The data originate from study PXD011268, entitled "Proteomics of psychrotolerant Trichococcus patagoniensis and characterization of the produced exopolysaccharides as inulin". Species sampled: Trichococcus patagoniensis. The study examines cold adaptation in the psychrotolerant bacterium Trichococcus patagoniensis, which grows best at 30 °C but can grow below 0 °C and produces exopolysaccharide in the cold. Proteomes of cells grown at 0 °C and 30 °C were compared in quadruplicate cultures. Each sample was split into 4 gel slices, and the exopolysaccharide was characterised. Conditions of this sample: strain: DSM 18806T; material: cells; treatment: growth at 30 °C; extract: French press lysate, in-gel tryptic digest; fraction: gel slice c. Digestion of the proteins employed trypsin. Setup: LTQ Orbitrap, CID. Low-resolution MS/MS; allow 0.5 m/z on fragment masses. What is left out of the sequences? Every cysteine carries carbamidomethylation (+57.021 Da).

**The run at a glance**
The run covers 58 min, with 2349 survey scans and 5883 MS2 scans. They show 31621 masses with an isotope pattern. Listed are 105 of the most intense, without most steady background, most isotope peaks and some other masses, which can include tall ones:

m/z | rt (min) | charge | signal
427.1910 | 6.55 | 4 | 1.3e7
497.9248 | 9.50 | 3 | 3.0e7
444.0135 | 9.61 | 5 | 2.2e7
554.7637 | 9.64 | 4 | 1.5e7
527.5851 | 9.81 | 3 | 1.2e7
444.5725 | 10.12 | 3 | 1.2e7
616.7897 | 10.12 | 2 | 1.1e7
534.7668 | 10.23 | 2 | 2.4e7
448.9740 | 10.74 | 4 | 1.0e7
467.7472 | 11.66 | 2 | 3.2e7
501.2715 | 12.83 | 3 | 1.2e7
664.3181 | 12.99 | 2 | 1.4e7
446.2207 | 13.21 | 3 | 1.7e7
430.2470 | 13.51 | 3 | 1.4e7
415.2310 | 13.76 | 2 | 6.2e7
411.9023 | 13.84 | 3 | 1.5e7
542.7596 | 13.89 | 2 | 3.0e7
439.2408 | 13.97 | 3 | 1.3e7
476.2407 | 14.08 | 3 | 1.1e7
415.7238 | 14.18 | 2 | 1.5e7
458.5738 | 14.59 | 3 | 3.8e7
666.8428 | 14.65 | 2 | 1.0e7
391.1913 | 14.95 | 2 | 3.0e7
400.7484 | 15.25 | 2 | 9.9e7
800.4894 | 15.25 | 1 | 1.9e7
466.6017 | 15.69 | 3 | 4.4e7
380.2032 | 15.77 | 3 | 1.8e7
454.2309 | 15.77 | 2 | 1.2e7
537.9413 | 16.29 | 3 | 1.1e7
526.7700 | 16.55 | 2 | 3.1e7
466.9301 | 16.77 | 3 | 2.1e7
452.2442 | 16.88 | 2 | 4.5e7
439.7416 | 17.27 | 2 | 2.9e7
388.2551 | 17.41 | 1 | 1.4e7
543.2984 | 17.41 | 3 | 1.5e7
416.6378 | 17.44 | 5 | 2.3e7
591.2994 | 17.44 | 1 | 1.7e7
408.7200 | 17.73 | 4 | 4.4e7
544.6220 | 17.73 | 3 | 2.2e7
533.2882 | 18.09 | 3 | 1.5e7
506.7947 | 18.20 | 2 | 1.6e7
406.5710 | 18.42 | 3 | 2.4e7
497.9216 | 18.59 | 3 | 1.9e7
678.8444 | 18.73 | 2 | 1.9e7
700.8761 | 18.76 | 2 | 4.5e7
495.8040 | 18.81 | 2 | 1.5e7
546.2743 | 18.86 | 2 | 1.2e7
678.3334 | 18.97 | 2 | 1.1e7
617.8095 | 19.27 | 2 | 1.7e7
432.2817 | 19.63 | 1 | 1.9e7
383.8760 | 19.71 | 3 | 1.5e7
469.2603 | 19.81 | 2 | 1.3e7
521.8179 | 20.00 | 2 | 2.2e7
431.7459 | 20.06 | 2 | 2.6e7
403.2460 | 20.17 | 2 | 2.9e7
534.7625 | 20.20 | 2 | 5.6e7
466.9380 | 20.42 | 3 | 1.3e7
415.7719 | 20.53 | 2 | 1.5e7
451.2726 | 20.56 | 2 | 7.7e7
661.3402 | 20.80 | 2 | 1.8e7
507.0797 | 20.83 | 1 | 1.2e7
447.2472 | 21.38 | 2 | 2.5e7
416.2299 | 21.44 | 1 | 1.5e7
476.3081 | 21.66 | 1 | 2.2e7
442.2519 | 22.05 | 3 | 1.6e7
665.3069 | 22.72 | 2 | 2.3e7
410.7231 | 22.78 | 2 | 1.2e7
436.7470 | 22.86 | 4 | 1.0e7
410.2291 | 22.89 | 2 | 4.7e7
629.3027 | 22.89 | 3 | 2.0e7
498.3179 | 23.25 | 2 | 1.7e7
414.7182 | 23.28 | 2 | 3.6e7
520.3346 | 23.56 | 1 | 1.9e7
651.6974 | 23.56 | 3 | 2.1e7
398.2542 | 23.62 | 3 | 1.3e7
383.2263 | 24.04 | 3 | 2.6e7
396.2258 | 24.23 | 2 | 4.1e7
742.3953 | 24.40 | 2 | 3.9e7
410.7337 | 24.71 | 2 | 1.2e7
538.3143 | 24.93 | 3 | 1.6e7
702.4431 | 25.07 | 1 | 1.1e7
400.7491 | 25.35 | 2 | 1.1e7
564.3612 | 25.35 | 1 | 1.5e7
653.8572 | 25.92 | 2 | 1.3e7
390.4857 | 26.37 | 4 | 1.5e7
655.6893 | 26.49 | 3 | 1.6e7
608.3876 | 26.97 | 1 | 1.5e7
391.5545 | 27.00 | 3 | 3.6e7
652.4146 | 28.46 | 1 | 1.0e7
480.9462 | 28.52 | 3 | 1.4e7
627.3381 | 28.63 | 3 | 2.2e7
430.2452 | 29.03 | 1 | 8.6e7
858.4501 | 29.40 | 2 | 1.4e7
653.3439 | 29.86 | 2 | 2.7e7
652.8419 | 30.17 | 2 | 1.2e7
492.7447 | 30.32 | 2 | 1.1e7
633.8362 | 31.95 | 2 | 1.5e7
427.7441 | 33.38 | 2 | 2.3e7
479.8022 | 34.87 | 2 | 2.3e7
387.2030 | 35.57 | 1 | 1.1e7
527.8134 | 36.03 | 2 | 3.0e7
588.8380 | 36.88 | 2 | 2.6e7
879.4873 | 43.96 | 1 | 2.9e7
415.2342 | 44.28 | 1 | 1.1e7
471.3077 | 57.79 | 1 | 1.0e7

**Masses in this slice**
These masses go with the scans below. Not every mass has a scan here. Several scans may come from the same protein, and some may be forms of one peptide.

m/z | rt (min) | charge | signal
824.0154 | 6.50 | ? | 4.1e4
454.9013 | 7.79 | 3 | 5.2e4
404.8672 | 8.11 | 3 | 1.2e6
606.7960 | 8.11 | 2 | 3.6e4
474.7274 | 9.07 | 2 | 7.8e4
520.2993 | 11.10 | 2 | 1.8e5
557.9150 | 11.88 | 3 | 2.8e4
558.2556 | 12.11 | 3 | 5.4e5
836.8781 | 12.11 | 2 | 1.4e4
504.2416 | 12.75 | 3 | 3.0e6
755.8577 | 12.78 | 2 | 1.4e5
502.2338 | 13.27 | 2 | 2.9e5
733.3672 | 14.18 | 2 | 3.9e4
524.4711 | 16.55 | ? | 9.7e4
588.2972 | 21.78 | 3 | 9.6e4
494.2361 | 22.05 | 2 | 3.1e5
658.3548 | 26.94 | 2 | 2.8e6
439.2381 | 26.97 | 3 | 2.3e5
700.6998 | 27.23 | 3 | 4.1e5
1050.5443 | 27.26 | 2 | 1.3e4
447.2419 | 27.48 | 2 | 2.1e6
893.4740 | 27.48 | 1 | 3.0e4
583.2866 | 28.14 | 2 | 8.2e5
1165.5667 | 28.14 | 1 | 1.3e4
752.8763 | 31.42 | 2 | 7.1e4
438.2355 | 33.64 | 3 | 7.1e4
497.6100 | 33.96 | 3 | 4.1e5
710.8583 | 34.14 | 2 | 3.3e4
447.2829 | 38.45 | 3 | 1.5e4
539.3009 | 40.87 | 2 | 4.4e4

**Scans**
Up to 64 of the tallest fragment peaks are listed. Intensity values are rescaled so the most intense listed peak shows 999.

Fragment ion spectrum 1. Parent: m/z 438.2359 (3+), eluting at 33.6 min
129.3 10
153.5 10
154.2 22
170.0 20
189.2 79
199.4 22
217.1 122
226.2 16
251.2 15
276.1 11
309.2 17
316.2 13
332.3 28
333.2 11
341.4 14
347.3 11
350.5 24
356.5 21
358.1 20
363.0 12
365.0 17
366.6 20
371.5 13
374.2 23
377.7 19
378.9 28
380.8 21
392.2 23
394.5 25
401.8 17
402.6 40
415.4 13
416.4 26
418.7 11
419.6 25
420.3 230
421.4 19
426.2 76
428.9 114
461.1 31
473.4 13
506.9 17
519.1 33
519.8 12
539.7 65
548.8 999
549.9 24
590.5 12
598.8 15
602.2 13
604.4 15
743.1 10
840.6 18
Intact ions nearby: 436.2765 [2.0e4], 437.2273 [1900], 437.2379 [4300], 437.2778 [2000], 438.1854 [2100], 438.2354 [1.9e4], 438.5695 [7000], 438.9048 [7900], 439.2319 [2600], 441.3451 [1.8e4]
Rank 1: SEPHFLEVLNK (very high, 99%)
Marked peaks: [(189.2, "a2"), (217.1, "b2"), (358.1, "y6^2"), (374.2, "y3"), (420.3, "b7^2"), (548.8, "y9^2")]

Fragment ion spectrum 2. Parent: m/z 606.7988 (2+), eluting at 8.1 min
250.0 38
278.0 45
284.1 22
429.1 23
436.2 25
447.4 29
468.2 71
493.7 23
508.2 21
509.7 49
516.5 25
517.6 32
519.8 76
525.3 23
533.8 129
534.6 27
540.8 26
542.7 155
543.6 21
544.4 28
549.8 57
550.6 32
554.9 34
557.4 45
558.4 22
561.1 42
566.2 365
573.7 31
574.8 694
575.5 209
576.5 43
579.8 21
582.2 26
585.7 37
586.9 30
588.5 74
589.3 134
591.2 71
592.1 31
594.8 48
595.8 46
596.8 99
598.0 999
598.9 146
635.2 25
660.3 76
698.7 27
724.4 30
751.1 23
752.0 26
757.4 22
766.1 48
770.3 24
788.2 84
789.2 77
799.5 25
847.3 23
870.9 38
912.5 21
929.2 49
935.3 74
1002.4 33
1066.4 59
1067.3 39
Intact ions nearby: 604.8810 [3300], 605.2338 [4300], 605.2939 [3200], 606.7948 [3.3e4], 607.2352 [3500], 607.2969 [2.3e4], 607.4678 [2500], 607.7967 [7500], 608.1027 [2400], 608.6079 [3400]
Rank 1: NYM[Oxidation]KVNYHK (very high, 99%)
Marked peaks: [(250.0, "a2"), (278.0, "b2"), (284.1, "y2"), (429.1, "y3-18"), (533.8, "b8^2"), (561.1, "y4"), (598.0, "precursor-18^2"), (635.2, "b5-17"), (660.3, "y5"), (766.1, "b6"), (788.2, "y6"), (929.2, "b7"), (935.3, "y7"), (1066.4, "b8"), (1067.3, "b8 13C")]

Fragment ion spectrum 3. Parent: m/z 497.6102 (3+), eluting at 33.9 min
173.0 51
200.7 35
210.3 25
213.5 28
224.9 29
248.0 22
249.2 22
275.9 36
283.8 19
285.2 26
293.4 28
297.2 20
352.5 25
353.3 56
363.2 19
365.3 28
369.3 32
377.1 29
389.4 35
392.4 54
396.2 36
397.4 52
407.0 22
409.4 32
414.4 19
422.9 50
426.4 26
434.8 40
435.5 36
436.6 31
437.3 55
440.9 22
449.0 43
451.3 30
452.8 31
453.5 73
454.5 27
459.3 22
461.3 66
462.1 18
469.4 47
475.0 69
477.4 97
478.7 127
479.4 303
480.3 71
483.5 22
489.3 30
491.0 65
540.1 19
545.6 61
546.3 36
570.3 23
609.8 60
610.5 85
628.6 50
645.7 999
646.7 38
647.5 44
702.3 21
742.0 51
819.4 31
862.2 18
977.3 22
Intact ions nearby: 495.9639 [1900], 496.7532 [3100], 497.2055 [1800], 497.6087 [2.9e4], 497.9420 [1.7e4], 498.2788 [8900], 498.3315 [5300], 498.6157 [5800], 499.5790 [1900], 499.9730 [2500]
Rank 1: SLAELPEDKLFTK (very high, 99%)
Marked peaks: [(248.0, "y2"), (440.9, "y7^2"), (489.3, "y8^2"), (610.5, "y10^2"), (645.7, "y11^2"), (702.3, "y12^2")]

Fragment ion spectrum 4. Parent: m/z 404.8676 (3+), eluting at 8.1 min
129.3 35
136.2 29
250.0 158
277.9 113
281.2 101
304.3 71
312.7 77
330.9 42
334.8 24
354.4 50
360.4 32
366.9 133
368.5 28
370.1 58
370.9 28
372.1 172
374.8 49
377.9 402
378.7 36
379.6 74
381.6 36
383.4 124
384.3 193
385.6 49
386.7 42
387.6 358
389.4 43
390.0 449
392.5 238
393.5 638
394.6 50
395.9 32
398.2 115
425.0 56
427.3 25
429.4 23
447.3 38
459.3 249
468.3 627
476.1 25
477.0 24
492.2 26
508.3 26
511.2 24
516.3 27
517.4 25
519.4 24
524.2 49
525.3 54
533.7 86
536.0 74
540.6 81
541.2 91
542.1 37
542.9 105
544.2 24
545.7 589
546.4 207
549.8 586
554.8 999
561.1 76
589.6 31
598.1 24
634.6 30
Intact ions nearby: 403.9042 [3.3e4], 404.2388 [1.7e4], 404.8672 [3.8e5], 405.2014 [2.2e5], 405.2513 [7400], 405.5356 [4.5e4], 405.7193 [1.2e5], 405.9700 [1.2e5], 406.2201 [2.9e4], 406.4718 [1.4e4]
Rank 1: NYM[Oxidation]KVNYHK (very high, 99%)
Marked peaks: [(136.2, "imm Y"), (250.0, "a2"), (281.2, "y4^2"), (366.9, "y8^3"), (447.3, "y3"), (468.3, "y7^2"), (533.7, "b8^2"), (549.8, "y8^2")]

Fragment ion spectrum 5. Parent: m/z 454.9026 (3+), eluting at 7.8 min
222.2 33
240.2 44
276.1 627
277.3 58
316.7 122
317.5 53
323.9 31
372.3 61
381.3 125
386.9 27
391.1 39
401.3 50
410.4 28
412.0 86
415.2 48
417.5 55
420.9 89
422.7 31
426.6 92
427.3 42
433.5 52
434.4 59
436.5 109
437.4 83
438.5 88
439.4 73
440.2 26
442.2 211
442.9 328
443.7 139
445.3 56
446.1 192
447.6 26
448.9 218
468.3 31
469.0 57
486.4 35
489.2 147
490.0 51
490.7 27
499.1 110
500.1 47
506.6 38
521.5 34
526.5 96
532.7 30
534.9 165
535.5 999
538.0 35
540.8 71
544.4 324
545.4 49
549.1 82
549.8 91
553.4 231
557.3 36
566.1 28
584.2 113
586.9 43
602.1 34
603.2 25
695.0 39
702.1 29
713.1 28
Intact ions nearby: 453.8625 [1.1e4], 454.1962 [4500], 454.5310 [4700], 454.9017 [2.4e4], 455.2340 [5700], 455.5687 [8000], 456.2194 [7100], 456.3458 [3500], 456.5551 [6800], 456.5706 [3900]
Rank 1: unidentified

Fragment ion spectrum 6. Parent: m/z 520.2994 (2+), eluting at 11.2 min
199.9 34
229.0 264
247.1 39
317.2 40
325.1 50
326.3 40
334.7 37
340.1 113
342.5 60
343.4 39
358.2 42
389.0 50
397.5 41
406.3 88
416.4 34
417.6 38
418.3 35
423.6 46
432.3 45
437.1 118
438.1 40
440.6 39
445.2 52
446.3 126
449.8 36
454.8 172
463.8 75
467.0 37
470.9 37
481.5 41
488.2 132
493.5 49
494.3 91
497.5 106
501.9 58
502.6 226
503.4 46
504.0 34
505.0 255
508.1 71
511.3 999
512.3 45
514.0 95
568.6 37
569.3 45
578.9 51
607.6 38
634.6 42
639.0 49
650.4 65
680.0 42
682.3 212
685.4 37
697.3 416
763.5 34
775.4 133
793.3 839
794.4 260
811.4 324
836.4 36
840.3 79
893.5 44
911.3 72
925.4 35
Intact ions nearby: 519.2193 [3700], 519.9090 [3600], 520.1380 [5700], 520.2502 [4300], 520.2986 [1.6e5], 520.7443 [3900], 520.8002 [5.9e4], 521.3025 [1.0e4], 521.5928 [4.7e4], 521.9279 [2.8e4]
Rank 1: KAGTPNKNPL (very high, 99%)
Marked peaks: [(229.0, "y2 or a3"), (325.1, "y3-18"), (340.1, "b4-18"), (358.2, "b4"), (406.3, "b8^2"), (437.1, "b5-18"), (511.3, "precursor-18^2"), (569.3, "b6"), (682.3, "y6"), (697.3, "b7"), (793.3, "b8-18"), (811.4, "b8"), (840.3, "y8"), (893.5, "y9-18"), (911.3, "y9")]

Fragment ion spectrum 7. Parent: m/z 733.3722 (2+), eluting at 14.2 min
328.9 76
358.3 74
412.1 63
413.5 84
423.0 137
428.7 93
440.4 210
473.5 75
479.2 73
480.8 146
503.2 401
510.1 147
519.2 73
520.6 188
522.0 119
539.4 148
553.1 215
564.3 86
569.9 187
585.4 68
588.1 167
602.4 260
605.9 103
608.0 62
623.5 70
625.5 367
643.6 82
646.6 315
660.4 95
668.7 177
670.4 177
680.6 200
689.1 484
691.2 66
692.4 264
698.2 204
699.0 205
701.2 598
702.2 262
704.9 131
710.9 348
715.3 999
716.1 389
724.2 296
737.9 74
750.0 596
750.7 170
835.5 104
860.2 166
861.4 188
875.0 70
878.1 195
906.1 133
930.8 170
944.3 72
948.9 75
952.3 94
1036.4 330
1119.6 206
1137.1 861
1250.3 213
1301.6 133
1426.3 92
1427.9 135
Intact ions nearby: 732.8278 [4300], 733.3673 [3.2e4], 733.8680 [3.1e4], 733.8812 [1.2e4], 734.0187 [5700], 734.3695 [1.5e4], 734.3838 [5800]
Rank 1: NTITSAQPTNYQK (high, 90%)
Marked peaks: [(328.9, "b3"), (412.1, "b4-18"), (588.1, "b6"), (625.5, "y11^2"), (699.0, "b7-17"), (724.2, "precursor-18^2"), (750.0, "y6"), (860.2, "y7-18"), (878.1, "y7"), (1036.4, "y9"), (1137.1, "y10"), (1250.3, "y11")]

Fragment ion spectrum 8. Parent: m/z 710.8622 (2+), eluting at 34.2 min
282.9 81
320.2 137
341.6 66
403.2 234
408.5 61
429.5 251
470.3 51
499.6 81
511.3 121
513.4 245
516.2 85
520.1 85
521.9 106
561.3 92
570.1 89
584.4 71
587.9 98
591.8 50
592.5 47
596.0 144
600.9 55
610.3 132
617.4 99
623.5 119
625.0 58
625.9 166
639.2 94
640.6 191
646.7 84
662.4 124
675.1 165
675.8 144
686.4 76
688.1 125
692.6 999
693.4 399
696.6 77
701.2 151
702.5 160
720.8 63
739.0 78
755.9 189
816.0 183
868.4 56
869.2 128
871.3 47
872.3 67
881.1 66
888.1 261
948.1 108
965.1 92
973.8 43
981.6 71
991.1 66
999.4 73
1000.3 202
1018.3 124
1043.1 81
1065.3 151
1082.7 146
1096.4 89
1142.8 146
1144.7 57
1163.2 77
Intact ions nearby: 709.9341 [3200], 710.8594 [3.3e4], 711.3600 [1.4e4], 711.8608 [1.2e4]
Rank 1: EM[Oxidation]GNTGVSLLLDR (very high, 99%)
Marked peaks: [(403.2, "y3"), (408.5, "y7^2"), (516.2, "y4"), (688.1, "b7-17"), (872.3, "y8"), (1144.7, "y11")]

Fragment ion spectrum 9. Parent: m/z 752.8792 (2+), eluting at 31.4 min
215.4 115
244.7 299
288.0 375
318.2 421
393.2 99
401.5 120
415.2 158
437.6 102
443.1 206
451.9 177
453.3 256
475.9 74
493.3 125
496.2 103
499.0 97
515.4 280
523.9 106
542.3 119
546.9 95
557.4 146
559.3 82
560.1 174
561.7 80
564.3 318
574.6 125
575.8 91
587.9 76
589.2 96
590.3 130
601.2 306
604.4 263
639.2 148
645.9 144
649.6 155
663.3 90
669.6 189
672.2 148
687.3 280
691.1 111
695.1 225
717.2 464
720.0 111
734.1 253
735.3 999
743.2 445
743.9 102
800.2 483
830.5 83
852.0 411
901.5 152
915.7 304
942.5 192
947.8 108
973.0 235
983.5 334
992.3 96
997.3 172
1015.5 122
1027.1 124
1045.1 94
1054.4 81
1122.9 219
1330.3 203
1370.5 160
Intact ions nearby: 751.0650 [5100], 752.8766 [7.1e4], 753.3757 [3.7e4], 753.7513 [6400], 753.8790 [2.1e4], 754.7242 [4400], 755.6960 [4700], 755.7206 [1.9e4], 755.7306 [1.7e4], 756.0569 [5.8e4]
Rank 1: [Acetyl]-M[Oxidation]GNENTLATNIIR (very high, 99%)
Marked peaks: [(288.0, "y2"), (515.4, "y4"), (687.3, "y6"), (743.9, "precursor-18^2"), (800.2, "y7 or b7-18"), (901.5, "y8"), (1015.5, "y9"), (1330.3, "b12")]

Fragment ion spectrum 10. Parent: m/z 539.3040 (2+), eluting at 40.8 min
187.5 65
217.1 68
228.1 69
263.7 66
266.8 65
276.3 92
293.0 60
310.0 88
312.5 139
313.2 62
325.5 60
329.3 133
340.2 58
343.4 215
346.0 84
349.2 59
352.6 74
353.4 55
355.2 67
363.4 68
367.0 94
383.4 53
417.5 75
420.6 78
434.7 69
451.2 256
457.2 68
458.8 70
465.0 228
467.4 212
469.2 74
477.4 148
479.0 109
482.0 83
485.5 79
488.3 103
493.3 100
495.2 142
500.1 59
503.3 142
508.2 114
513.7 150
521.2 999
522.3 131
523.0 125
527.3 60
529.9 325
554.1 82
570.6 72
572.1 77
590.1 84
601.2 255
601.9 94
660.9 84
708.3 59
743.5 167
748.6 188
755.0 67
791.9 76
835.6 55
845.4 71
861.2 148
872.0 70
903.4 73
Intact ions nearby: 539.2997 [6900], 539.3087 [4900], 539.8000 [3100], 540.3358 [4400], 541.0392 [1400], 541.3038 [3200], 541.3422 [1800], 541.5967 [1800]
Rank 1: SELFLAELR (very high, 99%)
Marked peaks: [(217.1, "b2"), (417.5, "y3"), (477.4, "b4"), (488.3, "y4"), (529.9, "precursor-18^2"), (601.2, "y5"), (748.6, "y6")]

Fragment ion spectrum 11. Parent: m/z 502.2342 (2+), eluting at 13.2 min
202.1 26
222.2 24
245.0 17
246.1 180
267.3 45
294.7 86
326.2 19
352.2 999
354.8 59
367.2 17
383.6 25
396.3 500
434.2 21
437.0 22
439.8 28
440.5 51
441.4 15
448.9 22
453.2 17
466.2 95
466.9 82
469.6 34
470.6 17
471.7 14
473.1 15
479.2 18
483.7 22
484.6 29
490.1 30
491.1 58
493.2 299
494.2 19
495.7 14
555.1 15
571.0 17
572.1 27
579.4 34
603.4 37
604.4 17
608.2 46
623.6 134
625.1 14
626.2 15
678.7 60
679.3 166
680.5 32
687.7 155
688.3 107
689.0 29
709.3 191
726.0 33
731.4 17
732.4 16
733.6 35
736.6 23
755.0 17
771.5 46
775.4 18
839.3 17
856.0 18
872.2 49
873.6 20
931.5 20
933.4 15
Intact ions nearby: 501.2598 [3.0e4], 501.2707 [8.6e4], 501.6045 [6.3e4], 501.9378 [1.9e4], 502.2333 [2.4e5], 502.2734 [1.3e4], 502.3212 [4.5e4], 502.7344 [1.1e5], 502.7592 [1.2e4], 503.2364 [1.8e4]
Rank 1: MYTM[Oxidation]SNIK (moderate, 75%); other (very low, 25%)
Marked peaks: [(294.7, "b2"), (396.3, "b3"), (493.2, "precursor-18^2"), (608.2, "y5"), (709.3, "y6"), (726.0, "b6-18"), (872.2, "y7")]

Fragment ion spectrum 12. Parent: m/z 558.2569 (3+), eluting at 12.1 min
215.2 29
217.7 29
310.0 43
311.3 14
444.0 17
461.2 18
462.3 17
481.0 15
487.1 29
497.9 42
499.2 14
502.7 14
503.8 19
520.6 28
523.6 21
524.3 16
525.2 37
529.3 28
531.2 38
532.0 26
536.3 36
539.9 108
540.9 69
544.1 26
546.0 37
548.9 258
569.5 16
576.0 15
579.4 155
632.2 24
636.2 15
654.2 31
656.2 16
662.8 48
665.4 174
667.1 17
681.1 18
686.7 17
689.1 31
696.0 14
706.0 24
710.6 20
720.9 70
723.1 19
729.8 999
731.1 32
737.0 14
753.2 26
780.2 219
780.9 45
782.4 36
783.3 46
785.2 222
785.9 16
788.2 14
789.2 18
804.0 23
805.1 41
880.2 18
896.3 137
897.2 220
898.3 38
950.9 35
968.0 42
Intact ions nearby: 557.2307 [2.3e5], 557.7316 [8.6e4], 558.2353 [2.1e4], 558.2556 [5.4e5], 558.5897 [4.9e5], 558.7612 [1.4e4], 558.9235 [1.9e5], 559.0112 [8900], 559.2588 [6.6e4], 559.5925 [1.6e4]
Rank 1: LTEGDYGTKEEM[Oxidation]QR (high, 90%)
Marked peaks: [(215.2, "b2"), (497.9, "y8^2"), (579.4, "y4 or y9^2"), (665.4, "y11^2"), (729.8, "y12^2"), (780.2, "y13^2")]

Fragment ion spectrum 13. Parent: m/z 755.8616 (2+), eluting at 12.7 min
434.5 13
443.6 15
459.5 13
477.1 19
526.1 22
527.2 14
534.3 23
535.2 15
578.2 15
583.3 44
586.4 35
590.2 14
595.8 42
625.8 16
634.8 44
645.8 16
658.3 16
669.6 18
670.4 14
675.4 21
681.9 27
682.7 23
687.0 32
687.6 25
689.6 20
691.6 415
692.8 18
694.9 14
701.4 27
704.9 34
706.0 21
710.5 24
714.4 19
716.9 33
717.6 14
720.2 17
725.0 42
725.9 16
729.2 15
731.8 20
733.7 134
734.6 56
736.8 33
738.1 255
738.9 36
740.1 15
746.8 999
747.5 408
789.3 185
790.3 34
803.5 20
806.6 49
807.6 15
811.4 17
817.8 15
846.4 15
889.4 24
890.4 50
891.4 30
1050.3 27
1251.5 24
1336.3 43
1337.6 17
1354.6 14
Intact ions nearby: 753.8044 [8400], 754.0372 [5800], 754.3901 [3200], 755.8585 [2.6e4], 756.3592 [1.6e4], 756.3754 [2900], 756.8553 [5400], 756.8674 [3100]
Rank 1: ELSNCTPSQYRR (high, 85%); other (very low, 15%)
Marked peaks: [(534.3, "y8^2"), (634.8, "y10^2"), (687.0, "b6-18"), (691.6, "y11^2"), (704.9, "b6"), (706.0, "b6 13C"), (746.8, "precursor-18^2"), (747.5, "precursor-17^2"), (789.3, "y6-17"), (790.3, "y6-17 13C"), (1050.3, "y8-17"), (1251.5, "y10-17"), (1336.3, "b11")]

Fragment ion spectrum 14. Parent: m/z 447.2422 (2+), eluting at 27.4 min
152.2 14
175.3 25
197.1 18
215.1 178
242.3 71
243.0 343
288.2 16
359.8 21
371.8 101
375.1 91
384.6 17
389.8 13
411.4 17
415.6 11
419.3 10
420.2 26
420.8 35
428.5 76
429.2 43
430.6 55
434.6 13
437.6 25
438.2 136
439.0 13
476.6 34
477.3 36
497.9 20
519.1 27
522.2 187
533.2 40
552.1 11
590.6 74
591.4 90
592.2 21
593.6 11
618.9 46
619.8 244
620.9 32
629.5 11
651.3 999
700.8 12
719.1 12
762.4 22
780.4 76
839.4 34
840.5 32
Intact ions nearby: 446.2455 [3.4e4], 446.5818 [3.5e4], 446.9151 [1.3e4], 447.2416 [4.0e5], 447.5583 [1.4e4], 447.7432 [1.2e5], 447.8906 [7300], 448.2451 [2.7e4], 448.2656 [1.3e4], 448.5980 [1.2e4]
Rank 1: LEEFSIR (very high, 99%)
Marked peaks: [(175.3, "y1"), (215.1, "a2"), (243.0, "b2"), (371.8, "b3"), (375.1, "y3"), (438.2, "precursor-18^2"), (519.1, "b4"), (522.2, "y4"), (651.3, "y5"), (762.4, "y6-18"), (780.4, "y6")]

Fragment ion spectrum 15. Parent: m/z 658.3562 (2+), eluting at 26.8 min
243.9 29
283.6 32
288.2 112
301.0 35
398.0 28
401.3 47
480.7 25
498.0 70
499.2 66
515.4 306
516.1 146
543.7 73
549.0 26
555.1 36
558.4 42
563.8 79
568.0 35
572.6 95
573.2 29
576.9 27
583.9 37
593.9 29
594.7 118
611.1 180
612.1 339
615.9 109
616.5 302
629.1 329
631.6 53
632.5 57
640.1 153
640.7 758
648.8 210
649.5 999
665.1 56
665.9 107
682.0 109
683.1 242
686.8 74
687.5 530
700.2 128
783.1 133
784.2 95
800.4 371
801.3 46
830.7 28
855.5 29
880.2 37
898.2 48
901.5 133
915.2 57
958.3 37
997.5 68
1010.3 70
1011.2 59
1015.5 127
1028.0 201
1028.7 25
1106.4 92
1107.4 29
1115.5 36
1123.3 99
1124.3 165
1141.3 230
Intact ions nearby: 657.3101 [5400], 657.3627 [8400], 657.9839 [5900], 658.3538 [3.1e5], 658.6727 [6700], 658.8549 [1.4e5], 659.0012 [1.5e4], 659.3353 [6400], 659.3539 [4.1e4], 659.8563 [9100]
Compared with scan 9, this peptide measures about 189.05 Da lighter. Shared peaks include scan 9's y2, y4, y6, y8 and y9.
Rank 1: GNENTLATNIIR (very high, 99%)
Marked peaks: [(288.2, "y2"), (301.0, "b3"), (398.0, "b4-17"), (401.3, "y3"), (515.4, "y4"), (516.1, "b5"), (611.1, "b6-18"), (612.1, "b6-17"), (616.5, "y5"), (629.1, "b6"), (649.5, "precursor-18^2"), (683.1, "b7-17"), (687.5, "y6"), (700.2, "b7"), (800.4, "y7"), (898.2, "b9-17"), (901.5, "y8"), (997.5, "y9-18"), (1015.5, "y9")]

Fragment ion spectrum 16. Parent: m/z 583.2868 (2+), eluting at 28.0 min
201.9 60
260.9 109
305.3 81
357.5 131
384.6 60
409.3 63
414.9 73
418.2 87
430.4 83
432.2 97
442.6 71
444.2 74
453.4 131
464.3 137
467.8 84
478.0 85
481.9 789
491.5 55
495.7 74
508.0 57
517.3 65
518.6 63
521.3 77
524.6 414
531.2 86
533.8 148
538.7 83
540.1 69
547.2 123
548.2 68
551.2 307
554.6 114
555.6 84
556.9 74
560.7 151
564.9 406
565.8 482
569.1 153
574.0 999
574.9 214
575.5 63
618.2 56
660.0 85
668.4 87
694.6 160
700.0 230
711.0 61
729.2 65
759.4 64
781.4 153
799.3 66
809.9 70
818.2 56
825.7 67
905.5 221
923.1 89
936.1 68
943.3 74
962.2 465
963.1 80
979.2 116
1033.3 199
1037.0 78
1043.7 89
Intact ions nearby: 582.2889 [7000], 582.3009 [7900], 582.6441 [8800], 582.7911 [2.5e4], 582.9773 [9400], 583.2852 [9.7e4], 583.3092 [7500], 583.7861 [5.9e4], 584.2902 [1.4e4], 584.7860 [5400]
Rank 1: MAGPNFELTGK as its M+1 isotope (high, 90%)
Marked peaks: [(305.3, "y3"), (418.2, "y4"), (453.4, "y8^2 or b5-18"), (481.9, "y9^2"), (517.3, "y10^2"), (547.2, "y5"), (574.0, "precursor-18^2"), (618.2, "b6"), (729.2, "b7-18"), (905.5, "y8"), (943.3, "b9-18"), (962.2, "y9"), (963.1, "y9 13C"), (1033.3, "y10")]

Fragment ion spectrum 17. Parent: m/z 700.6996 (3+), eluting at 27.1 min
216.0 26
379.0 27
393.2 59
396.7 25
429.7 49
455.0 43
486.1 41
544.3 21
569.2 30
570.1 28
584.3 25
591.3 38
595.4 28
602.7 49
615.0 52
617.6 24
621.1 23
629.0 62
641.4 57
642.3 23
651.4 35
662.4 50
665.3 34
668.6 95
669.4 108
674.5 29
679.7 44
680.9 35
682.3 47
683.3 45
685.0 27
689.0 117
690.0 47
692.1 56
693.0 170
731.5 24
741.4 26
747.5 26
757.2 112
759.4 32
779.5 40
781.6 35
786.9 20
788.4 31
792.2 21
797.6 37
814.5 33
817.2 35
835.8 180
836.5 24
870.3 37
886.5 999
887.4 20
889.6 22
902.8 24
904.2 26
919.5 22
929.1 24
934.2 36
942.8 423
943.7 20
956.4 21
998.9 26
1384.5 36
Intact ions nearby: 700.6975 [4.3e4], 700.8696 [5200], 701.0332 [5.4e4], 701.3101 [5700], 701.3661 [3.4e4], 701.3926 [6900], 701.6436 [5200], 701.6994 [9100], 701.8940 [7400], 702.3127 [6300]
Rank 1: NTITSAQPTNYQKFPYVK (very high, 99%)
Marked peaks: [(216.0, "b2"), (693.0, "y11^2"), (757.2, "y12^2"), (781.6, "y6"), (835.8, "y14^2"), (886.5, "y15^2"), (942.8, "y16^2")]

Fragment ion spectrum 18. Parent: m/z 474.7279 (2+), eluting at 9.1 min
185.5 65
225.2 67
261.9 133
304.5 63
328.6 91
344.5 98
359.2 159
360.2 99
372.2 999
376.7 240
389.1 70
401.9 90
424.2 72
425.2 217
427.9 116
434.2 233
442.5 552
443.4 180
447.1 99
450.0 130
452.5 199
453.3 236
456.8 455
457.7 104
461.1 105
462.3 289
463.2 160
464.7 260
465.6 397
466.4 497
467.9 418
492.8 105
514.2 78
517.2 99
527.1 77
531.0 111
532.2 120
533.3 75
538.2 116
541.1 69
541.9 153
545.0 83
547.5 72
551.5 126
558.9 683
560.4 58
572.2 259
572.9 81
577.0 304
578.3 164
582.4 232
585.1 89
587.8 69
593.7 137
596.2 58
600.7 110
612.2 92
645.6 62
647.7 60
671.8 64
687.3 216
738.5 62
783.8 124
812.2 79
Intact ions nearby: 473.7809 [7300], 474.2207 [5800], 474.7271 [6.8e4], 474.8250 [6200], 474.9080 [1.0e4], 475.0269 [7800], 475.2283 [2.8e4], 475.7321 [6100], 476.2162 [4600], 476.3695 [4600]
Rank 1: M[Oxidation]NDTVPGAK (high, 90%)
Marked peaks: [(261.9, "b2"), (372.2, "y4"), (461.1, "b4-17"), (465.6, "precursor-18^2"), (572.2, "y6"), (577.0, "b5"), (687.3, "y7")]

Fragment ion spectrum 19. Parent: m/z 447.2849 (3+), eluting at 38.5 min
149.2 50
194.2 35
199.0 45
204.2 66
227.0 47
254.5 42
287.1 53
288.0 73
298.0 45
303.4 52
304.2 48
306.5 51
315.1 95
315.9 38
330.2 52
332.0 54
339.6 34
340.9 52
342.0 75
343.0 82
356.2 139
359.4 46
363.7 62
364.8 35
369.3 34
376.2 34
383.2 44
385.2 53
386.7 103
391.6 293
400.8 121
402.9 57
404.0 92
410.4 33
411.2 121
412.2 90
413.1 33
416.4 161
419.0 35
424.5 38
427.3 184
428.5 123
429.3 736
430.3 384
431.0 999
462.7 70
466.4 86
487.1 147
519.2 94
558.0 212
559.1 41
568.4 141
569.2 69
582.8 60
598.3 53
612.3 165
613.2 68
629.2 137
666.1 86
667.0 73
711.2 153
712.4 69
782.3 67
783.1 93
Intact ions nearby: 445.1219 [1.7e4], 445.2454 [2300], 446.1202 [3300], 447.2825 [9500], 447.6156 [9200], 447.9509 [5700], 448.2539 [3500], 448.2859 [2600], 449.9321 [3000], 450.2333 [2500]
Rank 1: KLEALGVAAAIVGK (very high, 99%)
Marked peaks: [(315.1, "y7^2"), (343.0, "a3"), (356.2, "b7^2"), (391.6, "b8^2"), (427.3, "b9^2"), (462.7, "b10^2"), (487.1, "y5"), (519.2, "b11^2"), (558.0, "y6"), (559.1, "y6 13C"), (612.3, "b6"), (613.2, "b6 13C"), (629.2, "y7"), (711.2, "b7"), (712.4, "b7 13C"), (782.3, "b8")]

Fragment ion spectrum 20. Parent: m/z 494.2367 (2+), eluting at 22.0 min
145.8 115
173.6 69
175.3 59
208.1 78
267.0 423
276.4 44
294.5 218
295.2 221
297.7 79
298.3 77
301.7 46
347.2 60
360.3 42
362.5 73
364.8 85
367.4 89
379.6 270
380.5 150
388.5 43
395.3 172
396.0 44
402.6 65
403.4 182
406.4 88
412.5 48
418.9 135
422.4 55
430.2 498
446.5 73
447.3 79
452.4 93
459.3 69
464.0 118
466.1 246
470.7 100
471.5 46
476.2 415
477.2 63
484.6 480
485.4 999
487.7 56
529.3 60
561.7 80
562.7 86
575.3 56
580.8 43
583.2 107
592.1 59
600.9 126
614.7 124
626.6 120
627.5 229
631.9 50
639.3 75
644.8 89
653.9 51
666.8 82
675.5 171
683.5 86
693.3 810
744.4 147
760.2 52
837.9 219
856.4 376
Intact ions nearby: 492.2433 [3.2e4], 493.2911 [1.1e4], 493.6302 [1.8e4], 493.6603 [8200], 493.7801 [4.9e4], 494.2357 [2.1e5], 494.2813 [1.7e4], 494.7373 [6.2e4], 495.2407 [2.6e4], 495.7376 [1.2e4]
Rank 1: MYTMSNIK (high, 85%); other (very low, 15%)
Marked peaks: [(267.0, "a2"), (295.2, "b2"), (347.2, "y6^2"), (396.0, "b3"), (485.4, "precursor-18^2"), (575.3, "y5-17"), (693.3, "y6"), (856.4, "y7")]

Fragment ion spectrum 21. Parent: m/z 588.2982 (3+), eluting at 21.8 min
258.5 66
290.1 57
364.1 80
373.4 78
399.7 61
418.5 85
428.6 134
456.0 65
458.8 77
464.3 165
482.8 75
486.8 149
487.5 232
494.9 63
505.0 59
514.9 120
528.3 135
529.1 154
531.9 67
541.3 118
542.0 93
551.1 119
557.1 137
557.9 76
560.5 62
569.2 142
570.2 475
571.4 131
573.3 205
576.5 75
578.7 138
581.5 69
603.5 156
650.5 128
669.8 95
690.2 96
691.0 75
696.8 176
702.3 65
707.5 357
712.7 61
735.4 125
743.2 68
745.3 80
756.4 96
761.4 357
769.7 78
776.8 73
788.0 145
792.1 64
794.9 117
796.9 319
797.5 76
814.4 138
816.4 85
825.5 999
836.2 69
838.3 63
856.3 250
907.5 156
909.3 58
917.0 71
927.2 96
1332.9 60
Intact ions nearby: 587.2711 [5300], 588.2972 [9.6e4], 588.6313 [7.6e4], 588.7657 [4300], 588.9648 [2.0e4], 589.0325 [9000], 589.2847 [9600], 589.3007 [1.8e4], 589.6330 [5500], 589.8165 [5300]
Rank 1: LGAEERAEAEGYNVVR (very high, 99%)
Marked peaks: [(373.4, "y3"), (428.6, "b8^2"), (464.3, "b9^2"), (487.5, "y4"), (529.1, "b10^2"), (531.9, "y14^3"), (557.1, "b11^2"), (650.5, "y5"), (696.8, "y12^2"), (707.5, "y6"), (745.3, "b14^2"), (761.4, "y13^2"), (788.0, "y14-18^2"), (794.9, "b15^2"), (796.9, "y14^2"), (816.4, "y15-18^2"), (825.5, "y15^2"), (856.3, "b8"), (907.5, "y8")]

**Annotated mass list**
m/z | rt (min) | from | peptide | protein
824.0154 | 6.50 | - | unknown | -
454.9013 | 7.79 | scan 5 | unknown | -
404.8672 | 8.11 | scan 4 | NYM[Oxidation]KVNYHK | Helix-turn-helix protein (A0A2T5INV2)
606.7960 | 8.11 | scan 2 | NYM[Oxidation]KVNYHK | Helix-turn-helix protein (A0A2T5INV2)
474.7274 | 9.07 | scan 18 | M[Oxidation]NDTVPGAK | Phosphate ABC transporter ATP-binding protein (PhoT family) (A0A2T5IMF4)
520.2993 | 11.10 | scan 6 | KAGTPNKNPL | rsmG
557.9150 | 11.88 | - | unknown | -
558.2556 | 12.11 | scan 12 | LTEGDYGTKEEM[Oxidation]QR | hisA
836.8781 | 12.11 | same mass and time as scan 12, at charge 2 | LTEGDYGTKEEM[Oxidation]QR | hisA
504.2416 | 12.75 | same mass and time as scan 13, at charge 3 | ELSNCTPSQYRR | Helix-turn-helix protein (A0A2T5INV2)
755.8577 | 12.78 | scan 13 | ELSNCTPSQYRR | Helix-turn-helix protein (A0A2T5INV2)
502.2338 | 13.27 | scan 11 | MYTM[Oxidation]SNIK (uncertain) | Helix-turn-helix protein (A0A2T5INV2), if the peptide is right
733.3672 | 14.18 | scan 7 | NTITSAQPTNYQK | Helix-turn-helix protein (A0A2T5INV2)
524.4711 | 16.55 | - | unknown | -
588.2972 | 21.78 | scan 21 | LGAEERAEAEGYNVVR | LacI family transcriptional regulator (A0A2T5I961)
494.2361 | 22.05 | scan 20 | MYTMSNIK | Helix-turn-helix protein (A0A2T5INV2)
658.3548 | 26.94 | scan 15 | GNENTLATNIIR | Phosphate ABC transporter ATP-binding protein (PhoT family) (A0A2T5IMF4)
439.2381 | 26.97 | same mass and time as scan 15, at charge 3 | GNENTLATNIIR | Phosphate ABC transporter ATP-binding protein (PhoT family) (A0A2T5IMF4)
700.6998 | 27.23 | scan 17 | NTITSAQPTNYQKFPYVK | Helix-turn-helix protein (A0A2T5INV2)
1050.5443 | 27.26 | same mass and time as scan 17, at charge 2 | NTITSAQPTNYQKFPYVK | Helix-turn-helix protein (A0A2T5INV2)
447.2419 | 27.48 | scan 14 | LEEFSIR | Helix-turn-helix protein (A0A2T5INV2)
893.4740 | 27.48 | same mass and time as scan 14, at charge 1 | LEEFSIR | Helix-turn-helix protein (A0A2T5INV2)
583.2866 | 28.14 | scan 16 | MAGPNFELTGK as its M+1 isotope | hisA
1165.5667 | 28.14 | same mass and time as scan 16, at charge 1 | MAGPNFELTGK as its M+1 isotope | hisA
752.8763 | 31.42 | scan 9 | [Acetyl]-M[Oxidation]GNENTLATNIIR | Phosphate ABC transporter ATP-binding protein (PhoT family) (A0A2T5IMF4)
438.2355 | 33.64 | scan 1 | SEPHFLEVLNK | Sugar-phosphatase (A0A2T5IF16)
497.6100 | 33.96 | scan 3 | SLAELPEDKLFTK | Sugar-phosphatase (A0A2T5IF16)
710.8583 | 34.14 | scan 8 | EM[Oxidation]GNTGVSLLLDR | LacI family transcriptional regulator (A0A2T5I961)
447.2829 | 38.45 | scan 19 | KLEALGVAAAIVGK | hisA
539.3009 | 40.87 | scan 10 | SELFLAELR | LacI family transcriptional regulator (A0A2T5I961)

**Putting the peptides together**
- Scans 1 and 3: 2 peptides of Sugar-phosphatase (C8U37_11727, A0A2T5IF16). These scans cover residues 141-153 and 183-193 of its 270 residues.
- Scans 2, 4, 7, 13, 14, 17 and 20: 6 peptides of Helix-turn-helix protein (C8U37_104135, A0A2T5INV2). These scans cover residues 1-8, 20-37, 151-157, 173-181 and 255-266 of its 270 residues. Scan 11 may belong here too.
- Scans 8, 10 and 21: 3 peptides of LacI family transcriptional regulator (C8U37_12915, A0A2T5I961). These scans cover residues 81-96, 192-200 and 292-304 of its 328 residues.
- Scans 9, 15 and 18: 3 peptides of Phosphate ABC transporter ATP-binding protein (PhoT family) (C8U37_106145, A0A2T5IMF4). These scans cover residues 1-13 and 70-78 of its 268 residues.
- Scans 12, 16 and 19: 3 peptides of 1-(5-phosphoribosyl)-5-[(5-phosphoribosylamino)methylideneamino] imidazole-4-carboxamide isomerase (hisA, A0A2T5IDA0). These scans cover residues 18-31, 176-186 and 209-222 of its 234 residues.